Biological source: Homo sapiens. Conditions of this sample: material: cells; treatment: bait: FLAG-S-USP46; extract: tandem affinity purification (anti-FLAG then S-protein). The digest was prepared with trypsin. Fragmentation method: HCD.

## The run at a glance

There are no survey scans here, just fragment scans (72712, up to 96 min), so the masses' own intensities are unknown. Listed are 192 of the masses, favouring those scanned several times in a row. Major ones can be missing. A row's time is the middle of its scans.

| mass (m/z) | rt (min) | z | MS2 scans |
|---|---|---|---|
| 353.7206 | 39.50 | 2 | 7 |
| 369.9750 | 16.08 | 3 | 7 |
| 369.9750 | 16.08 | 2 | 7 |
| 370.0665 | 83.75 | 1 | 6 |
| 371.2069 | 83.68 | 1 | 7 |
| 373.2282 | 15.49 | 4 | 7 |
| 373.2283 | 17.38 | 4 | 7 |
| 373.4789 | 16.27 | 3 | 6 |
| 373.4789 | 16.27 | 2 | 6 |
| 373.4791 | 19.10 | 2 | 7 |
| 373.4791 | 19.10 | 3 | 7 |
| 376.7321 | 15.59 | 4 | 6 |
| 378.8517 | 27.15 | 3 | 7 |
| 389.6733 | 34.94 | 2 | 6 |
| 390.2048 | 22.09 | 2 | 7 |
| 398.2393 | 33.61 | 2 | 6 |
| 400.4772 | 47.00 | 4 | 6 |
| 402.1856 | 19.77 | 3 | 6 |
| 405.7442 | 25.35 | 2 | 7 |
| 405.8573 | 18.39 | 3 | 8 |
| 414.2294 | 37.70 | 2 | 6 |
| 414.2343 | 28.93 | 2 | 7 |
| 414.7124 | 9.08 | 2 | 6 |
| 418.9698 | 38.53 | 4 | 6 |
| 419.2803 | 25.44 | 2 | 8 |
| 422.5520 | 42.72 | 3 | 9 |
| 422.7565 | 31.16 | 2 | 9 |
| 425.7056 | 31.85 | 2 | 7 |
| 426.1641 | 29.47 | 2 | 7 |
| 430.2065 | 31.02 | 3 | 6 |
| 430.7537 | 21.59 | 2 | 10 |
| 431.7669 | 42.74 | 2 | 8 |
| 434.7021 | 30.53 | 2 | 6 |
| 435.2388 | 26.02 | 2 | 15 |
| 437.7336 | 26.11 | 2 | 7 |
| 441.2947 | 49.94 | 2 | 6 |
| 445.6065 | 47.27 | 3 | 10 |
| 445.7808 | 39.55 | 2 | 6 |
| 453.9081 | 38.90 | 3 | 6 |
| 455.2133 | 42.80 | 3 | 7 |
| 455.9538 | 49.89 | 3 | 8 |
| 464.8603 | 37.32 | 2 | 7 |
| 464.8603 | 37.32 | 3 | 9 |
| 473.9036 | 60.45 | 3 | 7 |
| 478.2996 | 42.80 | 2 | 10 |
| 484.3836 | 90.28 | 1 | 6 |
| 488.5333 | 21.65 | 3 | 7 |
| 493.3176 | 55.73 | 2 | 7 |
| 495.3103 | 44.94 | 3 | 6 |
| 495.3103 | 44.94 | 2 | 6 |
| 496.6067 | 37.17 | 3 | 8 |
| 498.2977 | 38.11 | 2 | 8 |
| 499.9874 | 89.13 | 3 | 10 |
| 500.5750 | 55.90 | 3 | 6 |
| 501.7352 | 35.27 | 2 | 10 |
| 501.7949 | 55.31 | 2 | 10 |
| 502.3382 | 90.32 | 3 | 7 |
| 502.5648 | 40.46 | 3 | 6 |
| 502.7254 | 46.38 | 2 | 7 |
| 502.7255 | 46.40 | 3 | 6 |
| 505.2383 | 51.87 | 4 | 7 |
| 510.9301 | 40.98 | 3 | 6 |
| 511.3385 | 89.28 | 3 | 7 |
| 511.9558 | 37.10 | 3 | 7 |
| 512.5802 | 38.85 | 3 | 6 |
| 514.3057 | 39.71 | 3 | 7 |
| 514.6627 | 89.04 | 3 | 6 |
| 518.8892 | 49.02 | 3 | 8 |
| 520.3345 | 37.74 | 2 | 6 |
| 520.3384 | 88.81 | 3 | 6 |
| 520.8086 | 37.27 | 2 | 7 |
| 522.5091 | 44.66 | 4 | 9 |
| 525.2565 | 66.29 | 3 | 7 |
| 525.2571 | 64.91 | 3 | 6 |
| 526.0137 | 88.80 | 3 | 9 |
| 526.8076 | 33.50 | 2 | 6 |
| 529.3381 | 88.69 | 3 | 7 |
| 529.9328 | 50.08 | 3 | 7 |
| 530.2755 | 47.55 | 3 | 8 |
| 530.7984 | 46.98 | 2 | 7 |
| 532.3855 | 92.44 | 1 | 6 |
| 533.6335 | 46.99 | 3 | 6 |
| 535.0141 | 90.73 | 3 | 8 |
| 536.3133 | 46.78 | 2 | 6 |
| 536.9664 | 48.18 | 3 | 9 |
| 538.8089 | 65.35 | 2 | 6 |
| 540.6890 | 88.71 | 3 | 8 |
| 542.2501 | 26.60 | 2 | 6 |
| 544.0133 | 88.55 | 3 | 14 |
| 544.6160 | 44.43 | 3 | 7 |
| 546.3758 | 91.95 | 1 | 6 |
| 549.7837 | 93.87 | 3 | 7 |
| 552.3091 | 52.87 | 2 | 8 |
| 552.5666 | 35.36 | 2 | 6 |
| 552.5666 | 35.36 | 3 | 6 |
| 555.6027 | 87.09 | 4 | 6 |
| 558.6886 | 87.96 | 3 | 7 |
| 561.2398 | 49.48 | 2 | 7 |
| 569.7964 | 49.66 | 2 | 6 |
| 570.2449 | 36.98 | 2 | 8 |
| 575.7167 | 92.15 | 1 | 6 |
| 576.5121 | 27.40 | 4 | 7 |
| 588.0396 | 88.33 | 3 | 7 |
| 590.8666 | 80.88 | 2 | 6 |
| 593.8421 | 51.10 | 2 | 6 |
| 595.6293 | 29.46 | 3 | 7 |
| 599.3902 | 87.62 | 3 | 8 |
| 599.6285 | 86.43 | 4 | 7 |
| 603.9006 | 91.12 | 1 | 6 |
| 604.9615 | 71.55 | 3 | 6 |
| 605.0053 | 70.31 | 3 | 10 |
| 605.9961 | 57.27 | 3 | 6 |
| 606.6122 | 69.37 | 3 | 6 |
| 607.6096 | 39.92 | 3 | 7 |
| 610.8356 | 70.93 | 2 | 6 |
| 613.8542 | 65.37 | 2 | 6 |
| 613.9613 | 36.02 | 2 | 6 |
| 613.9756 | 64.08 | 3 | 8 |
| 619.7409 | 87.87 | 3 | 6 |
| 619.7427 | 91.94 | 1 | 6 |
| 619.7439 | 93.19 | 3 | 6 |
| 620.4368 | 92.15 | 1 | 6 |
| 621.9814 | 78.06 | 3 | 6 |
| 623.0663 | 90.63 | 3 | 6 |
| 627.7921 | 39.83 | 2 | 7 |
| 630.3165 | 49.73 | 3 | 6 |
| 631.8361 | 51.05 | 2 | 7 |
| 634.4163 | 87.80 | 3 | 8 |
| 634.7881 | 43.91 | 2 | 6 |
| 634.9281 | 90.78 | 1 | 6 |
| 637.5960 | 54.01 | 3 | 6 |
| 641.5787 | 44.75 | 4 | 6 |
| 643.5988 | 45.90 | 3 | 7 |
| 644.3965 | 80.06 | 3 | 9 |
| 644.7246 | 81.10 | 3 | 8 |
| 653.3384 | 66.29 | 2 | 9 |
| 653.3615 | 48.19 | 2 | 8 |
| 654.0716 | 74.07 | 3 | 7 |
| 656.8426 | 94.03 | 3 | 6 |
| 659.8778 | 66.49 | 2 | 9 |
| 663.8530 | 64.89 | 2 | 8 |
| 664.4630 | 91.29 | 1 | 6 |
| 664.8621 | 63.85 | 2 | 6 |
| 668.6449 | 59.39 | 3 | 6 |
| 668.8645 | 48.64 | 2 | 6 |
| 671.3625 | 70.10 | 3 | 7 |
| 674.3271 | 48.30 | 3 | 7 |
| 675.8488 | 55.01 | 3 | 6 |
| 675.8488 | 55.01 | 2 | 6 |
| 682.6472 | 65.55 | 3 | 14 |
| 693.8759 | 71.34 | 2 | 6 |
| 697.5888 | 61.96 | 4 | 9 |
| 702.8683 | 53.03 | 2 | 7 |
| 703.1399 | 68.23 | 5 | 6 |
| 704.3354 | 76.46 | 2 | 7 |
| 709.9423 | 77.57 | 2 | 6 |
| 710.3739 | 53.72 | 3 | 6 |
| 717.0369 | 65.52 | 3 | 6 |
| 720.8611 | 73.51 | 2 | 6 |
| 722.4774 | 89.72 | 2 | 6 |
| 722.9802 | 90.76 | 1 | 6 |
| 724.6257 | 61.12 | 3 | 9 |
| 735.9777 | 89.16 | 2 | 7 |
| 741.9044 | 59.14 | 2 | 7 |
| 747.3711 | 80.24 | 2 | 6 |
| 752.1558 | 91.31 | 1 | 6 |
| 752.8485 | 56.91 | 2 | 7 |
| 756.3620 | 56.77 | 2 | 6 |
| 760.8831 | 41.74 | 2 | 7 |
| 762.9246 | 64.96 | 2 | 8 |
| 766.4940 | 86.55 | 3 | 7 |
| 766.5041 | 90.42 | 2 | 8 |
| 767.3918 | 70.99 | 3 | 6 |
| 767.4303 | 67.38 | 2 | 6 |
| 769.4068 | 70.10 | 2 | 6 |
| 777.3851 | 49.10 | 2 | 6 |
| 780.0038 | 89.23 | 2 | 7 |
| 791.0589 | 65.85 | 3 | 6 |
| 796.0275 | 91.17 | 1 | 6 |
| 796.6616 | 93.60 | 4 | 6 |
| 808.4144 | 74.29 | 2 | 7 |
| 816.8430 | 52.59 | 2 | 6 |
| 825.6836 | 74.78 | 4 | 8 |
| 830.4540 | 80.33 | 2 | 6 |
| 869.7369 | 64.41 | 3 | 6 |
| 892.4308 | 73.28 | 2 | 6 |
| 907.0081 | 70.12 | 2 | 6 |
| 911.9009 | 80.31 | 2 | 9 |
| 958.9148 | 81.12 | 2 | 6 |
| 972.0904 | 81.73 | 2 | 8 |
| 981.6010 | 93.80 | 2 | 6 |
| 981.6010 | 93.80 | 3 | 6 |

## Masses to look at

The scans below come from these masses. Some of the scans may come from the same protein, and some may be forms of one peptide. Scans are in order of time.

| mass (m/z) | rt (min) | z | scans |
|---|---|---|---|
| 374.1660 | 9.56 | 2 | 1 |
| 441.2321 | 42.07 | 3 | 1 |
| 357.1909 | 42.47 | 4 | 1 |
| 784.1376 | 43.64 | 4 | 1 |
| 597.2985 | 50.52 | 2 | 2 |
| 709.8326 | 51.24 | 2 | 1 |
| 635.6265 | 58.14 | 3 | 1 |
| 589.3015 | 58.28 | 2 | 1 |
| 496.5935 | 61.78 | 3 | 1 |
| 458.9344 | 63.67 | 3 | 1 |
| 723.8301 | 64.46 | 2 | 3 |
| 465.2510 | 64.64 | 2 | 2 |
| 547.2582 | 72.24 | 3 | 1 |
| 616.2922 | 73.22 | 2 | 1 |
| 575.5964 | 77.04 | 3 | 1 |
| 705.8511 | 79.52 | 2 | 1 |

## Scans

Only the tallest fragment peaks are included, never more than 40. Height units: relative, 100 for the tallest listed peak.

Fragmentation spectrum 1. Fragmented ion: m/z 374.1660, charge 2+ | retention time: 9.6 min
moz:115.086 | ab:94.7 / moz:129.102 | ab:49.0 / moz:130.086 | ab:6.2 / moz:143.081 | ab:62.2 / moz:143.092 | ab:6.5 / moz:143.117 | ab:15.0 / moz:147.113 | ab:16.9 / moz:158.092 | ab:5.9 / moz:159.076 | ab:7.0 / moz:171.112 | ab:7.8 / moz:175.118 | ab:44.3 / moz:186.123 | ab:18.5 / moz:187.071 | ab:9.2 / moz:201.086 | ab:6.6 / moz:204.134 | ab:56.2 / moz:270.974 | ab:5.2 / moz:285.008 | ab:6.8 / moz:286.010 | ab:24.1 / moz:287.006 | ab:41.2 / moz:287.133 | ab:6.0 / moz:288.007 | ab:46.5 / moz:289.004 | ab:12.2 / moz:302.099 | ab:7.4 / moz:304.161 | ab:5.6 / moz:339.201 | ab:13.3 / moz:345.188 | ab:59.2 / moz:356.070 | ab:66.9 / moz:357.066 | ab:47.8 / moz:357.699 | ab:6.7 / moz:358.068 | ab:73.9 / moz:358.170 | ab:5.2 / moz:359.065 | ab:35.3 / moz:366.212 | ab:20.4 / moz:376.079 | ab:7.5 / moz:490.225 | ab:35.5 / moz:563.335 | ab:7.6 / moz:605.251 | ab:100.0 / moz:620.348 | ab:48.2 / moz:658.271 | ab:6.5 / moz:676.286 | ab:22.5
Proposed peptide: AADDAER [98%]
From: Casein kinase I isoform delta (CSNK1D, P48730)
Matched peaks: 115.09 a2+; 143.08 b2+; 158.09 y1-NH3+; 175.12 y1+; 287.13 y2-NH3+; 302.10 int(ADD); 304.16 y2+; 358.17 y3-NH3+; 490.23 y4+; 605.25 y5+; 658.27 y6-H2O+; 676.29 y6+

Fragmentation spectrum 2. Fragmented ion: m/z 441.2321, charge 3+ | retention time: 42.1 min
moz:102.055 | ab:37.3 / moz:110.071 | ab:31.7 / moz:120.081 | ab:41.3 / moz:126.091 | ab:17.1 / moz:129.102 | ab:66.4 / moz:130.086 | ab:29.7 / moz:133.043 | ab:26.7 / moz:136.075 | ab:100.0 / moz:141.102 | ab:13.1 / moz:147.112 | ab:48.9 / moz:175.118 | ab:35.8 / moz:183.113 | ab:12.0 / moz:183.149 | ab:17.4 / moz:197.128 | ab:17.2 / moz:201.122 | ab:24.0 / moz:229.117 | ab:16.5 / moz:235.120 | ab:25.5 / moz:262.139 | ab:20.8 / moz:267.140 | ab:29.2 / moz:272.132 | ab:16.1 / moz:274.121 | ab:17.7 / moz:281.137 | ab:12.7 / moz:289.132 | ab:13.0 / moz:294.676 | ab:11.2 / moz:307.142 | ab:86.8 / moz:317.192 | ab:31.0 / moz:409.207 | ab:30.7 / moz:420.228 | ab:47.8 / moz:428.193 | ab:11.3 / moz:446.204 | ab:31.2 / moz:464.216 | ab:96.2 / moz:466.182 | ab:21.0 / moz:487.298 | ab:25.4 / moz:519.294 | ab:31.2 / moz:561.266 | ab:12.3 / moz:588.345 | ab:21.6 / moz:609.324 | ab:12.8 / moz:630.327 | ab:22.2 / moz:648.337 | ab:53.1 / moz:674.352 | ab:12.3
Proposed peptide: KM[+15.9949]STPIEVLC[+57.0215]K [99%]
From: Casein kinase I isoform delta (CSNK1D, P48730) (or a close relative)
Matched peaks: 102.06 Imm-E; 129.10 y1-H2O+; 130.09 y1-NH3+; 133.04 Imm-C(cam); 147.11 y1+; 201.12 int(EV-CO); 229.12 int(EV); 272.13 b5-H2O++; 274.12 int(LC[+57.0215]); 281.14 b5++; 289.13 y2-H2O+; 307.14 y2+; 420.23 y3+; 446.20 b4-H2O+; 464.22 b4+; 519.29 y4+; 561.27 b5+; 630.33 y5-H2O+; 648.34 y5+; 674.35 b6+

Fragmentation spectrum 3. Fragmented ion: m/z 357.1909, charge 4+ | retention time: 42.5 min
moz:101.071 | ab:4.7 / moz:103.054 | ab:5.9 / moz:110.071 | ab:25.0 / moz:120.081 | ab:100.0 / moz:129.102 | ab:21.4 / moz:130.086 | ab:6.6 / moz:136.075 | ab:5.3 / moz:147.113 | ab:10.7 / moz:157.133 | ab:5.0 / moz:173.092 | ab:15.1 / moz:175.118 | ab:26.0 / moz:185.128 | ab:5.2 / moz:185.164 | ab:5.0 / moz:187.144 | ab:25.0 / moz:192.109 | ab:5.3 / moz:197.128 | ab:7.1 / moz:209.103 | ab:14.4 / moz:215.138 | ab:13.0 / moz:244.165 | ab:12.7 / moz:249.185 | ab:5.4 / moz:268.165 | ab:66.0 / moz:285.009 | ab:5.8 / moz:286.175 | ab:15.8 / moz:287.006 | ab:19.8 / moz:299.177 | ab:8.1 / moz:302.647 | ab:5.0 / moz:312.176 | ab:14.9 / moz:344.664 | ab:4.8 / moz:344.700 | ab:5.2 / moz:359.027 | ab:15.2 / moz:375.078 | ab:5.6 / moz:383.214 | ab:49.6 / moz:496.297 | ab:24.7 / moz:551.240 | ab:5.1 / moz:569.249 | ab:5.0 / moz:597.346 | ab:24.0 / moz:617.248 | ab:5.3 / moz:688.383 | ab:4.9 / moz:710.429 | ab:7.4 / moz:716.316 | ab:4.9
Proposed peptide: FAHC[+57.0215]TVLTIAHR [98%]
From: ATP-binding cassette sub-family C member 4 (ABCC4, O15439) (or a close relative)
Matched peaks: 110.07 Imm-H; 120.08 Imm-F; 157.13 int(IA-CO); 175.12 y1+; 185.13 int(IA); 187.14 int(LT-CO); 192.11 y3++; 197.13 int(LT-H2O); 209.10 int(AH); 215.14 int(LT); 268.17 int(TIA-H2O); 286.18 int(TIA); 299.18 y5++; 312.18 y2+; 383.21 y3+; 496.30 y4+; 597.35 y5+; 617.25 b5+; 710.43 y6+; 716.32 b6+

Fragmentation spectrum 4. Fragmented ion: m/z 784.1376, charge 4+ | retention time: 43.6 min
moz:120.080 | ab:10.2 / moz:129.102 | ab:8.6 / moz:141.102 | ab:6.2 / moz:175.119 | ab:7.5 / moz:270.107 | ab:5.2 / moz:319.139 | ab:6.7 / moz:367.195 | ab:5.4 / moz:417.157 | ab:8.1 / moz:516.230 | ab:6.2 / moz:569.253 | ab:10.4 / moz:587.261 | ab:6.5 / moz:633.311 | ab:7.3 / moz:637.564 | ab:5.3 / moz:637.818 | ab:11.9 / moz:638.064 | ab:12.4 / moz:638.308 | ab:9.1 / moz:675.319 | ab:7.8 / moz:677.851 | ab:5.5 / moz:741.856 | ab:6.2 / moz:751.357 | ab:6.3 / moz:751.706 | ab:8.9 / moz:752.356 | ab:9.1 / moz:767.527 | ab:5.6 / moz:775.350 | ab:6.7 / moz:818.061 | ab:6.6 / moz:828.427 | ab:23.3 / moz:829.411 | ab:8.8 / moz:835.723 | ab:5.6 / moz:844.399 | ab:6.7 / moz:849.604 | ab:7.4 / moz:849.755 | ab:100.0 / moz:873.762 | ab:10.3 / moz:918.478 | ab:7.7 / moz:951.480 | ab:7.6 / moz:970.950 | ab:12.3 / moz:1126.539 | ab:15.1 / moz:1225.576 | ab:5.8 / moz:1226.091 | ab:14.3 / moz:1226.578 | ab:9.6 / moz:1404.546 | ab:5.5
Proposed peptide: GTQ[+0.9840]EVAPPTPLTPTSHTANTSPRPVSGM[+15.9949]ER [55%]
From: Casein kinase I isoform delta (CSNK1D, P48730), if the peptide is right
Matched peaks: 175.12 y1+; 270.11 b3-H2O+; 367.20 int(APPT); 417.16 b4+; 516.23 b5+; 569.25 b6-H2O+; 587.26 b6+; 751.36 y14-NH3++; 849.76 y24+++; 951.48 b19++; 970.95 y18++; 1126.54 y21++; 1225.58 y23++

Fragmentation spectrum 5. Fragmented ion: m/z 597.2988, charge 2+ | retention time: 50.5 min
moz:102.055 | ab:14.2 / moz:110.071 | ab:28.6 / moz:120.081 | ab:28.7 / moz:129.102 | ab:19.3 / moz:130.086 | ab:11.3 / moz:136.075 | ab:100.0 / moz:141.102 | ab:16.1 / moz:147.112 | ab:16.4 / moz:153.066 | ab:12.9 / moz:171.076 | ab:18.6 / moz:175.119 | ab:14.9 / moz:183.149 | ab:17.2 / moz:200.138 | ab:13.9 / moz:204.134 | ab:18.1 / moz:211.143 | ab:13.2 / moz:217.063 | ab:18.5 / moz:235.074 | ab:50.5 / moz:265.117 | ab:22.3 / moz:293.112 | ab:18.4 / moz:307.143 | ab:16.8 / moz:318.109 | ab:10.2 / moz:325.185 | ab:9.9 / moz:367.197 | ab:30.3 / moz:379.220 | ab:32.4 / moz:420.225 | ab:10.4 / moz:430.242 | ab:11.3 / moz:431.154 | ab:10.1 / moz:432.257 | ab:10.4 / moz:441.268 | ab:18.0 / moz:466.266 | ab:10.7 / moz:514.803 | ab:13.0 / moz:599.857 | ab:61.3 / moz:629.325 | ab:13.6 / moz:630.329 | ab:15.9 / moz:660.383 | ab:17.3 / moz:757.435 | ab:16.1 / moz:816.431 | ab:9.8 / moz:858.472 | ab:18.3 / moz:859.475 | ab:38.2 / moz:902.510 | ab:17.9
Compared with scan 2, this peptide measures about 128.09 Da lighter. Recurring here: scan 2's y1+, y2+ and y3+.
Proposed peptide: M[+15.9949]STPIEVLC[+57.0215]K [99%]
From: Casein kinase I isoform delta (CSNK1D, P48730) (or a close relative)
Matched peaks: 102.06 Imm-E; 129.10 y1-H2O+; 130.09 y1-NH3+; 147.11 y1+; 171.08 b2-CH4SO+; 217.06 b2-H2O+; 235.07 b2+; 307.14 y2+; 318.11 b3-H2O+; 420.23 y3+; 630.33 y5-H2O+; 858.47 y7+

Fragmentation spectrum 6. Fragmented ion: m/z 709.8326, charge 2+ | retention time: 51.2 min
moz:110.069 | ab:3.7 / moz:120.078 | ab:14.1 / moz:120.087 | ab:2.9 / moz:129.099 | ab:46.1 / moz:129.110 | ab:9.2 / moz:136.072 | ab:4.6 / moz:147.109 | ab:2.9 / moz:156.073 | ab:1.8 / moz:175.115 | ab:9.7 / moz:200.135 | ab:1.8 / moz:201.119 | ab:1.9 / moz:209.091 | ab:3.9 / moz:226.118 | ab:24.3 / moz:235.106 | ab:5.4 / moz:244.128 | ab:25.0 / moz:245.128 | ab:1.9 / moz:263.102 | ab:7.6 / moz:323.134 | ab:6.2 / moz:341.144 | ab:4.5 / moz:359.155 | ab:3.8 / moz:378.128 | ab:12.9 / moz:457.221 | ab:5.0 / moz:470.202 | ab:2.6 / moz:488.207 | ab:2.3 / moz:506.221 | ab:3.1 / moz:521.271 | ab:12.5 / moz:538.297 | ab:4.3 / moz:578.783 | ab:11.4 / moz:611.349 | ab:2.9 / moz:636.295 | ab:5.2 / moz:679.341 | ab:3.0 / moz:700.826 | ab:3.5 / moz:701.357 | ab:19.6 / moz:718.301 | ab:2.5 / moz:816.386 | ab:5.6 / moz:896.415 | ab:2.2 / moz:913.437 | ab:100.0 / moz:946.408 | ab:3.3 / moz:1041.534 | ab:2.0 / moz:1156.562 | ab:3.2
Proposed peptide: FDDKPDYSYLR [99%]
From: Casein kinase I isoform delta (CSNK1D, P48730) (or a close relative)
Matched peaks: 235.11 a2+; 244.13 int(DK); 263.10 b2+; 359.16 int(DDK); 378.13 b3+; 457.22 y7++; 488.21 b4-H2O+; 506.22 b4+; 521.27 y8++; 538.30 y4+; 578.78 y9++; 636.30 y10++; 700.83 p-H2O++; 701.36 y5+; 718.30 b6+; 816.39 y6+; 896.42 y7-NH3+; 913.44 y7+; 1041.53 y8+; 1156.56 y9+

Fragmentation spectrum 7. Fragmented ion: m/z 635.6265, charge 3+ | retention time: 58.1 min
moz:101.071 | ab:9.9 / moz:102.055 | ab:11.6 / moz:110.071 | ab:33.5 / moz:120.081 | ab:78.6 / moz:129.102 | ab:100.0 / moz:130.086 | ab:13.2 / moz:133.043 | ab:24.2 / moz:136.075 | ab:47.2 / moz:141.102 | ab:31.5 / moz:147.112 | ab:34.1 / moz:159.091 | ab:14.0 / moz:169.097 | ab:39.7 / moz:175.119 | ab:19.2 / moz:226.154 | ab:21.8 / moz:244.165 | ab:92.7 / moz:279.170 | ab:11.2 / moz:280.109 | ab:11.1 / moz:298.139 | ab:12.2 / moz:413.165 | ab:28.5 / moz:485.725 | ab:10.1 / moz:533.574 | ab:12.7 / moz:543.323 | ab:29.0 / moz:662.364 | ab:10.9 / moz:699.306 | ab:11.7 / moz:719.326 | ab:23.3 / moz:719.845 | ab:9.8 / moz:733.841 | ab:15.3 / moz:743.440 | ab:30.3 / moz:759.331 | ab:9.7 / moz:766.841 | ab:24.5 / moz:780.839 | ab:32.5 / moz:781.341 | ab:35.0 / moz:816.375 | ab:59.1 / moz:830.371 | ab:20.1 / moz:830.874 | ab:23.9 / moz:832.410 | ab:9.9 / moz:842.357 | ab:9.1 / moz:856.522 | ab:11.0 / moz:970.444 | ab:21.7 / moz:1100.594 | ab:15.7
Proposed peptide: no peptide assigned

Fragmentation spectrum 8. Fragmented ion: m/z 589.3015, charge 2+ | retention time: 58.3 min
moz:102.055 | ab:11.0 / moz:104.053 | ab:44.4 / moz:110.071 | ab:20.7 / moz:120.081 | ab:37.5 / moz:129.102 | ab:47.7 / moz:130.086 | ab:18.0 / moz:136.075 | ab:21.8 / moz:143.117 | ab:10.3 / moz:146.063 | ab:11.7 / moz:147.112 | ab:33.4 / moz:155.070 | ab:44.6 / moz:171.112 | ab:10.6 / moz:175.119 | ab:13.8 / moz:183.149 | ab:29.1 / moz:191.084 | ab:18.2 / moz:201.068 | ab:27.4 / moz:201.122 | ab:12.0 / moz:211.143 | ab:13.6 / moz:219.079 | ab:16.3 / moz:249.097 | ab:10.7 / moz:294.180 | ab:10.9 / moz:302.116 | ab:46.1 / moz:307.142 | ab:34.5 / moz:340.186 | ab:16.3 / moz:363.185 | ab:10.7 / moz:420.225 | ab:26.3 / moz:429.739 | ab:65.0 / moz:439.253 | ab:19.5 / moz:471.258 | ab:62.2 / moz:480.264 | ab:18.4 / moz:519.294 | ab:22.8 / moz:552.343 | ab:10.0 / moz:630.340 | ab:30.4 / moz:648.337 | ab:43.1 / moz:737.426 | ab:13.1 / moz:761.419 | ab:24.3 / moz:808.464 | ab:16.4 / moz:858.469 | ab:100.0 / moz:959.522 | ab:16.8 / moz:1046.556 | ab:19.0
Against scan 5, this peptide measures about 15.99 Da lighter. The peaks in common include scan 5's y1+, y2+, y3+ and y7+. Moved by the same mass: scan 5's b2+ to 219.08.
Proposed peptide: MSTPIEVLC[+57.0215]K [99%]
From: Casein kinase I isoform delta (CSNK1D, P48730) (or a close relative)
Matched peaks: 102.06 Imm-E; 104.05 Imm-M; 129.10 y1-H2O+; 130.09 y1-NH3+; 147.11 y1+; 183.15 int(PI-CO); 191.08 a2+; 201.07 b2-H2O+; 211.14 int(PI); 219.08 b2+; 302.12 b3-H2O+; 307.14 y2+; 340.19 int(PIE); 420.23 y3+; 429.74 y7++; 439.25 int(PIEV); 471.26 y8-H2O++; 480.26 y8++; 519.29 y4+; 648.34 y5+; 761.42 y6+; 858.47 y7+; 959.52 y8+; 1046.56 y9+

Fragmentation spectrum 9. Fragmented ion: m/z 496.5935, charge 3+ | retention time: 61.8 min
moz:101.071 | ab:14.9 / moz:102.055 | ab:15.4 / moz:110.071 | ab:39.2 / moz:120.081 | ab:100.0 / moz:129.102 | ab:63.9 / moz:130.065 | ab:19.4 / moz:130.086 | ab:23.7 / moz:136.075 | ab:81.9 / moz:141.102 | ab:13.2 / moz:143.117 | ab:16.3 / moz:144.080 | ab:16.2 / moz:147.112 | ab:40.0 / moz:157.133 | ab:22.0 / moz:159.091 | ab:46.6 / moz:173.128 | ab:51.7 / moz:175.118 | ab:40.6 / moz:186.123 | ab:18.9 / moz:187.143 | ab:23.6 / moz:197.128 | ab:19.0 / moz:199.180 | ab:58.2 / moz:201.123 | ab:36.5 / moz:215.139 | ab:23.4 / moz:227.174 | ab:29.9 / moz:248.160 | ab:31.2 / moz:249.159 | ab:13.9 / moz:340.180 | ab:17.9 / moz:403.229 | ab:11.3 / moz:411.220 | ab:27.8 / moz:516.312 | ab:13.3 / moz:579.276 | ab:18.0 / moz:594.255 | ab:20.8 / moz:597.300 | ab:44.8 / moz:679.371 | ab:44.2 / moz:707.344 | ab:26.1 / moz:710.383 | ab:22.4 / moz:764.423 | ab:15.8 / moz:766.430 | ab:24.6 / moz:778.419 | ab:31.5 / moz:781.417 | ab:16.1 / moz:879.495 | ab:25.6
Proposed peptide: NLHGDGLAIWYTK [99%]
From: VIP36-like protein (LMAN2L, Q9H0V9)
Matched peaks: 110.07 Imm-H; 129.10 y1-H2O+; 130.09 y1-NH3+; 136.08 Imm-Y; 147.11 y1+; 159.09 Imm-W; 248.16 y2+; 411.22 y3+; 594.26 b6+; 597.30 y4+; 707.34 b7+; 710.38 y5+; 781.42 y6+

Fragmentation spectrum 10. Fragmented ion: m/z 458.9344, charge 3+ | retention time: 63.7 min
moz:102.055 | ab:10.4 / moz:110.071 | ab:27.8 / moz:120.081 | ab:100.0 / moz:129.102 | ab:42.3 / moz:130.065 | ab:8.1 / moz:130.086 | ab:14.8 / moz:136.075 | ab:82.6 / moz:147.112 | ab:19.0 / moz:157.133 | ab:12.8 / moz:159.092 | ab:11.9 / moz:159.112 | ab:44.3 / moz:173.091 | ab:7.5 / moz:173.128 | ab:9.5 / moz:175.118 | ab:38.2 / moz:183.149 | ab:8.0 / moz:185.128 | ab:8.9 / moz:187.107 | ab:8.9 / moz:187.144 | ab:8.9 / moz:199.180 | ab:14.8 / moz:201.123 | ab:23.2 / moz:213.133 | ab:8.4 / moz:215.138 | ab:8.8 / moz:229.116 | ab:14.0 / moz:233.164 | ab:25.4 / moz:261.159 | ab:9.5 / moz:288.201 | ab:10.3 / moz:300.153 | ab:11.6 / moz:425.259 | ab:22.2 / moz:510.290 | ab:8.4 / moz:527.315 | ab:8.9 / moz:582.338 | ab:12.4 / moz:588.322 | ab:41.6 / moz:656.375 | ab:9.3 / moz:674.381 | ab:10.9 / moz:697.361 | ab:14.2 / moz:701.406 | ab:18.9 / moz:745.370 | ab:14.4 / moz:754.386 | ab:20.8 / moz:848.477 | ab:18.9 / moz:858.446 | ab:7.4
Proposed peptide: KDLAVFLYHLR [99%]
From: Solute carrier family 12 member 4 (SLC12A4, Q9UP95)
Matched peaks: 110.07 Imm-H; 120.08 Imm-F; 136.08 Imm-Y; 157.13 int(LA-CO); 175.12 y1+; 185.13 int(LA); 201.12 int(DL-CO); 213.13 y3++; 229.12 int(DL); 233.16 int(FL-CO); 261.16 int(FL); 288.20 y2+; 300.15 int(DLA); 425.26 y3+; 510.29 b5-NH3+; 527.32 b5+; 588.32 y4+; 656.38 b6-H2O+; 674.38 b6+; 701.41 y5+; 848.48 y6+

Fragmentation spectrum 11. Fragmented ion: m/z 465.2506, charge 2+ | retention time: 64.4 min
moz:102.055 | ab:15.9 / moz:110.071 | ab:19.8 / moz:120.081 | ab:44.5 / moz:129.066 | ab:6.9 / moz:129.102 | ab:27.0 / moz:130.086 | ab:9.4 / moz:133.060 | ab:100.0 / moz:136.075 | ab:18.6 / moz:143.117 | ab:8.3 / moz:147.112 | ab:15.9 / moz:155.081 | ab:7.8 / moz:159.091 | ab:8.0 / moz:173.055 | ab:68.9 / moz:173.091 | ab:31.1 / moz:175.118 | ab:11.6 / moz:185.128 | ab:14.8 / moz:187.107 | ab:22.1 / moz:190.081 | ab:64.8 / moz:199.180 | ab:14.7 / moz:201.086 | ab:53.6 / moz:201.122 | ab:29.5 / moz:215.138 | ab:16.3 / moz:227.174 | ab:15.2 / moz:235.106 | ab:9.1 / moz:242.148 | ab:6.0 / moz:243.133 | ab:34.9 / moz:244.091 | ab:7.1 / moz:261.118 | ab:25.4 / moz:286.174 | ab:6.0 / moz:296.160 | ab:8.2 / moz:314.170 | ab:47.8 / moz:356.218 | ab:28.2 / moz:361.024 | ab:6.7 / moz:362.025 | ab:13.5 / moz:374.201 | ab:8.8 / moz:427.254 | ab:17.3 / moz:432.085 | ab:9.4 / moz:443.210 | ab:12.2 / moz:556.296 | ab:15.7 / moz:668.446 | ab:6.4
Proposed peptide: ELEALIQN [90%]; else ELAELIQN [5%]
From: Vigilin (HDLBP, Q00341)
Matched peaks, taking the likeliest candidate: 102.06 a1+; 133.06 y1+; 215.14 a2+; 243.13 b2+; 244.09 y2-NH3+; 261.12 y2+; 296.16 int(LEA-H2O); 314.17 int(LEA); 374.20 y3+; 427.25 int(LEAL); 443.21 b4+; 556.30 b5+

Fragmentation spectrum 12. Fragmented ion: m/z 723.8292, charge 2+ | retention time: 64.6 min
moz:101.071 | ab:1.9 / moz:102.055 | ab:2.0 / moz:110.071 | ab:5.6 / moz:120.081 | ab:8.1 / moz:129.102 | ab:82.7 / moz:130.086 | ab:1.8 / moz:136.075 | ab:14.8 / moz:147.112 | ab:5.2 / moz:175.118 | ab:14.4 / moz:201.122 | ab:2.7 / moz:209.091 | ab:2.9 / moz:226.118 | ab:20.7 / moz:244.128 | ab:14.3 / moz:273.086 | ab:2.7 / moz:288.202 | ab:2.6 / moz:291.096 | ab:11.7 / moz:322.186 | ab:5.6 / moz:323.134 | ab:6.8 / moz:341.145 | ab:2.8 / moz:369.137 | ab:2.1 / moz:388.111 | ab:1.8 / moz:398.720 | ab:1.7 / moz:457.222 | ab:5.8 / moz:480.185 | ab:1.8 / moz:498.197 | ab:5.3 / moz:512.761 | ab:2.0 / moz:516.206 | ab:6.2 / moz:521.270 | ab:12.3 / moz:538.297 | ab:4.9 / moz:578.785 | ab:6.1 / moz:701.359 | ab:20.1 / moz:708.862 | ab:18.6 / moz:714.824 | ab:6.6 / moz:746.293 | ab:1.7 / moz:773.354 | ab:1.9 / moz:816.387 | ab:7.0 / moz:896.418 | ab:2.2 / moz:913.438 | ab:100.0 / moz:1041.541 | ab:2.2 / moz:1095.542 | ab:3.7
Compared with scan 6, this peptide measures about 27.99 Da heavier. Recurring here: that scan's y4+, y5+, y6+, y7+, y7++, y8+, y8++ and y9++. Moved by the same mass: scan 6's b2+ to 291.10, b6+ to 746.29.
Proposed peptide: [+27.9949]-FDDKPDYSYLR [85%]
From: Casein kinase I isoform delta (CSNK1D, P48730) (or a close relative)
Matched peaks: 120.08 Imm-F; 136.08 Imm-Y; 175.12 y1+; 244.13 int(DK); 273.09 b2-H2O+; 288.20 y2+; 291.10 b2+; 388.11 b3-H2O+; 457.22 y7++; 512.76 y8-NH3++; 516.21 b4-H2O+; 521.27 y8++; 538.30 y4+; 578.79 y9++; 701.36 y5+; 714.82 p-H2O++; 746.29 b6+; 816.39 y6+; 896.42 y7-NH3+; 913.44 y7+; 1041.54 y8+

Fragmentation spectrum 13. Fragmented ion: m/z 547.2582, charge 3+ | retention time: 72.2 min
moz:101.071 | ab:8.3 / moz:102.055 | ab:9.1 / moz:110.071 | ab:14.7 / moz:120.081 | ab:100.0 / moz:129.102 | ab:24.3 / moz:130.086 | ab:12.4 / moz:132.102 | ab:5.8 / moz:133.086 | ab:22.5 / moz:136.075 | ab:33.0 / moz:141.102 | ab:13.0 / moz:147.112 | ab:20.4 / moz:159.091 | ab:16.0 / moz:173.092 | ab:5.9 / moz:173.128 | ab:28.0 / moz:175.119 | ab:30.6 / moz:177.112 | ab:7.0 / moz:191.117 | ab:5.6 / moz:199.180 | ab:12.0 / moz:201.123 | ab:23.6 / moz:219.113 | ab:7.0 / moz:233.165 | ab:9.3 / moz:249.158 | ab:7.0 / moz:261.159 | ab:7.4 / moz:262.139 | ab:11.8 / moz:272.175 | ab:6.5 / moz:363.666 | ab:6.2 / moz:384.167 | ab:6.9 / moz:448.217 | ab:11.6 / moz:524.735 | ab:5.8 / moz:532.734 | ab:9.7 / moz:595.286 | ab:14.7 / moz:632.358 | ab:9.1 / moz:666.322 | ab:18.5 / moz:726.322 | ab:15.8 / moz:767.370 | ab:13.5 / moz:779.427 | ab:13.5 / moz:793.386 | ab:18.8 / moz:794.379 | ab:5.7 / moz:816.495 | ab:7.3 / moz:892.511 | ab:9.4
Proposed peptide: M[+15.9949]VHVQDFTAFWDK [99%]
From: ATP-binding cassette sub-family C member 4 (ABCC4, O15439)
Matched peaks: 101.07 Imm-Q; 110.07 Imm-H; 120.08 Imm-F; 129.10 y1-H2O+; 130.09 y1-NH3+; 147.11 y1+; 159.09 Imm-W; 173.09 int(TA); 219.11 a2+; 262.14 y2+; 363.67 b6++; 384.17 b3+; 448.22 y3+; 595.29 y4+; 666.32 y5+; 726.32 b6+; 767.37 y6+

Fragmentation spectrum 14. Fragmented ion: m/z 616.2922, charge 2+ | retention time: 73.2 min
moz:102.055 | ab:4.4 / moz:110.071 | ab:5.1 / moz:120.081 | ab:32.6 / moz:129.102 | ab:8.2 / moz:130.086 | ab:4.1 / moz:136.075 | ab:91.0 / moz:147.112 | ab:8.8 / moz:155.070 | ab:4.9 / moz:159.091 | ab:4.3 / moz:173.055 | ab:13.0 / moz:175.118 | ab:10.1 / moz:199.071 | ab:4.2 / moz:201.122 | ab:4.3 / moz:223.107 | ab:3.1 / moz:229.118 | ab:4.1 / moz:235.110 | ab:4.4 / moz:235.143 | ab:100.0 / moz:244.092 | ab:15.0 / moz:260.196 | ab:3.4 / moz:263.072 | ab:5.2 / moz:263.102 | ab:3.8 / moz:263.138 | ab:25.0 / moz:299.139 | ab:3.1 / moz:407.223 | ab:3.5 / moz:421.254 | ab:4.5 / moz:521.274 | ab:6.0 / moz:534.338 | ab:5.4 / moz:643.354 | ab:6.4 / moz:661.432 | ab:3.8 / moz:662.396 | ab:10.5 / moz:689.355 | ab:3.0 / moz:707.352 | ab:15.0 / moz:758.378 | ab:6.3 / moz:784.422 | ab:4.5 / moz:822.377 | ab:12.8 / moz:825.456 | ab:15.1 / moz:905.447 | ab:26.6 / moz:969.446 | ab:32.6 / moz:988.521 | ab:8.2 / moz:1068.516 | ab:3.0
Proposed peptide: YVFDWNM[+15.9949]LK [99%]
From: Casein kinase I isoform delta (CSNK1D, P48730) (or a close relative)
Matched peaks: 120.08 Imm-F; 129.10 y1-H2O+; 130.09 y1-NH3+; 136.08 Imm-Y; 147.11 y1+; 159.09 Imm-W; 235.14 a2+; 260.20 y2+; 263.10 int(FD); 263.14 b2+; 521.27 y4+; 643.35 y5-CH4SO+; 707.35 y5+; 758.38 y6-CH4SO+; 822.38 y6+; 905.45 y7-CH4SO+; 969.45 y7+; 1068.52 y8+

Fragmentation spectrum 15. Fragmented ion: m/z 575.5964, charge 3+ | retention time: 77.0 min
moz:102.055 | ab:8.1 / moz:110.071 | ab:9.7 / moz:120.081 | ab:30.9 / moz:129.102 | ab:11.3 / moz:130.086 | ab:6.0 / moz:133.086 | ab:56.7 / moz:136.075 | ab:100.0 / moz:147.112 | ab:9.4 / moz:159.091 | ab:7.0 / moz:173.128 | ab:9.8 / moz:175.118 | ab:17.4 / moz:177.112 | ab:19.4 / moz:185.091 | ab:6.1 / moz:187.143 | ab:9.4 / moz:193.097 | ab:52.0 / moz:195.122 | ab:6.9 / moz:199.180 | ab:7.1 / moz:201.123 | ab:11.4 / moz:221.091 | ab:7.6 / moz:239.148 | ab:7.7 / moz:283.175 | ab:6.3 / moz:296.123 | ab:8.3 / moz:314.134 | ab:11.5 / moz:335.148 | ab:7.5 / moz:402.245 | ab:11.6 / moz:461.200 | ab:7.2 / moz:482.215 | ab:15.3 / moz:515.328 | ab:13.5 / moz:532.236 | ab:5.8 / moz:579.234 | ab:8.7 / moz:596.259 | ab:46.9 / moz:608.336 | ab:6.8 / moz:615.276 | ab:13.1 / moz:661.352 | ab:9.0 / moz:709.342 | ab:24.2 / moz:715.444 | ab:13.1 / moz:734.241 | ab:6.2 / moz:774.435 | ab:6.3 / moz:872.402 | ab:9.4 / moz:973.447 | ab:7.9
Proposed peptide: GYPSEFATYLNFC[+57.0215]R [99%]
From: Casein kinase I isoform delta (CSNK1D, P48730)
Matched peaks: 102.06 Imm-E; 120.08 Imm-F; 136.08 Imm-Y; 175.12 y1+; 185.09 int(PS); 193.10 a2+; 221.09 b2+; 296.12 int(PSE-H2O); 314.13 int(PSE); 335.15 y2+; 461.20 int(PSEF); 482.22 y3+; 532.24 int(PSEFA); 579.23 y4-NH3+; 596.26 y4+; 709.34 y5+; 872.40 y6+; 973.45 y7+

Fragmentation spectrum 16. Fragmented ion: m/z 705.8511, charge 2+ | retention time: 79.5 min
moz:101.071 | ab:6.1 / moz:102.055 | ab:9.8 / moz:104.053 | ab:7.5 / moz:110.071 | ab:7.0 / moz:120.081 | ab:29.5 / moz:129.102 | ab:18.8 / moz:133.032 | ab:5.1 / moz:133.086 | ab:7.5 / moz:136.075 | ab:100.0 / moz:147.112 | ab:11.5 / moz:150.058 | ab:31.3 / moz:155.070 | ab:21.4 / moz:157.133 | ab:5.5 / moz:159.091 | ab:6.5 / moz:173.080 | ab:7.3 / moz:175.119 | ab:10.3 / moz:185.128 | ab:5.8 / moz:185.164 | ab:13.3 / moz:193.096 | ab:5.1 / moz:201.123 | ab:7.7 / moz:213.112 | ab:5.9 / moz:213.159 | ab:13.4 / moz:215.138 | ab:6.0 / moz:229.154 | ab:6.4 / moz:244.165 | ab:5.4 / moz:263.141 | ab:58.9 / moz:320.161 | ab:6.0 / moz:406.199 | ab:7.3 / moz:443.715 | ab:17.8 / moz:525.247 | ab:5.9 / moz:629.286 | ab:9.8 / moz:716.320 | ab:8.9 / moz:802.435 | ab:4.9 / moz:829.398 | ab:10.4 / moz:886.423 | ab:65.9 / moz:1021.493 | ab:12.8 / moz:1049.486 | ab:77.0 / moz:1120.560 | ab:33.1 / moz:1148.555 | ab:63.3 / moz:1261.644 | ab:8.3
Proposed peptide: RDDLESLGYVLM [99%]
From: Casein kinase I isoform delta (CSNK1D, P48730) (or a close relative)
Matched peaks: 102.06 Imm-E; 104.05 Imm-M; 136.08 Imm-Y; 150.06 y1+; 185.16 int(VL-CO); 201.12 int(SL); 213.16 int(VL); 263.14 y2+; 320.16 int(GYV); 406.20 b7-H2O++; 443.72 b8++; 525.25 b9++; 629.29 b5+; 716.32 b6+; 829.40 b7+; 886.42 b8+; 1021.49 a9+; 1049.49 b9+; 1120.56 a10+; 1148.56 b10+; 1261.64 b11+

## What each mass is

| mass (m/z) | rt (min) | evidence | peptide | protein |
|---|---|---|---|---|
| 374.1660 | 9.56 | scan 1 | AADDAER | CSNK1D |
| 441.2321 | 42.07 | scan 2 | KM[+15.9949]STPIEVLC[+57.0215]K | CSNK1D (or a close relative) |
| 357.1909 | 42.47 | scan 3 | FAHC[+57.0215]TVLTIAHR | ABCC4 (or a close relative) |
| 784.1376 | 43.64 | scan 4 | GTQ[+0.9840]EVAPPTPLTPTSHTANTSPRPVSGM[+15.9949]ER (uncertain) | CSNK1D, if the peptide is right |
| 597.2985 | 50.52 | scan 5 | M[+15.9949]STPIEVLC[+57.0215]K | CSNK1D (or a close relative) |
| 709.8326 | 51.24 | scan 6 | FDDKPDYSYLR | CSNK1D (or a close relative) |
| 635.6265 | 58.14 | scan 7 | not assigned | - |
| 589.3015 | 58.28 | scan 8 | MSTPIEVLC[+57.0215]K | CSNK1D (or a close relative) |
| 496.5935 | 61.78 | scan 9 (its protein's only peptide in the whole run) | NLHGDGLAIWYTK | LMAN2L (rests on one peptide) |
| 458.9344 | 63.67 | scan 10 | KDLAVFLYHLR | SLC12A4 |
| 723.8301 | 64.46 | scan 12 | [+27.9949]-FDDKPDYSYLR | CSNK1D (or a close relative) |
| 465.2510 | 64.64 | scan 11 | ELEALIQN | HDLBP |
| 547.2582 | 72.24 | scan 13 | M[+15.9949]VHVQDFTAFWDK | ABCC4 |
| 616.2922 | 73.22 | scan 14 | YVFDWNM[+15.9949]LK | CSNK1D (or a close relative) |
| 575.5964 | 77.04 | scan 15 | GYPSEFATYLNFC[+57.0215]R | CSNK1D |
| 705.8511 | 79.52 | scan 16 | RDDLESLGYVLM | CSNK1D (or a close relative) |

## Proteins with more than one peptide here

- Scans 1, 2, 5, 6, 8, 12, 14, 15 and 16: 7 peptides of Casein kinase I isoform delta (CSNK1D, P48730). These scans cover residues 193-204, 232-256, 260-270, 286-294 and 300-306 of its 415 residues. 5 of the peptides could also come from a close relative. Scan 4 may belong here too.
- Scans 3 and 13: 2 peptides of ATP-binding cassette sub-family C member 4 (ABCC4, O15439). These scans cover residues 409-421 and 1223-1234 of its 1325 residues. 1 of the peptides could also come from a close relative.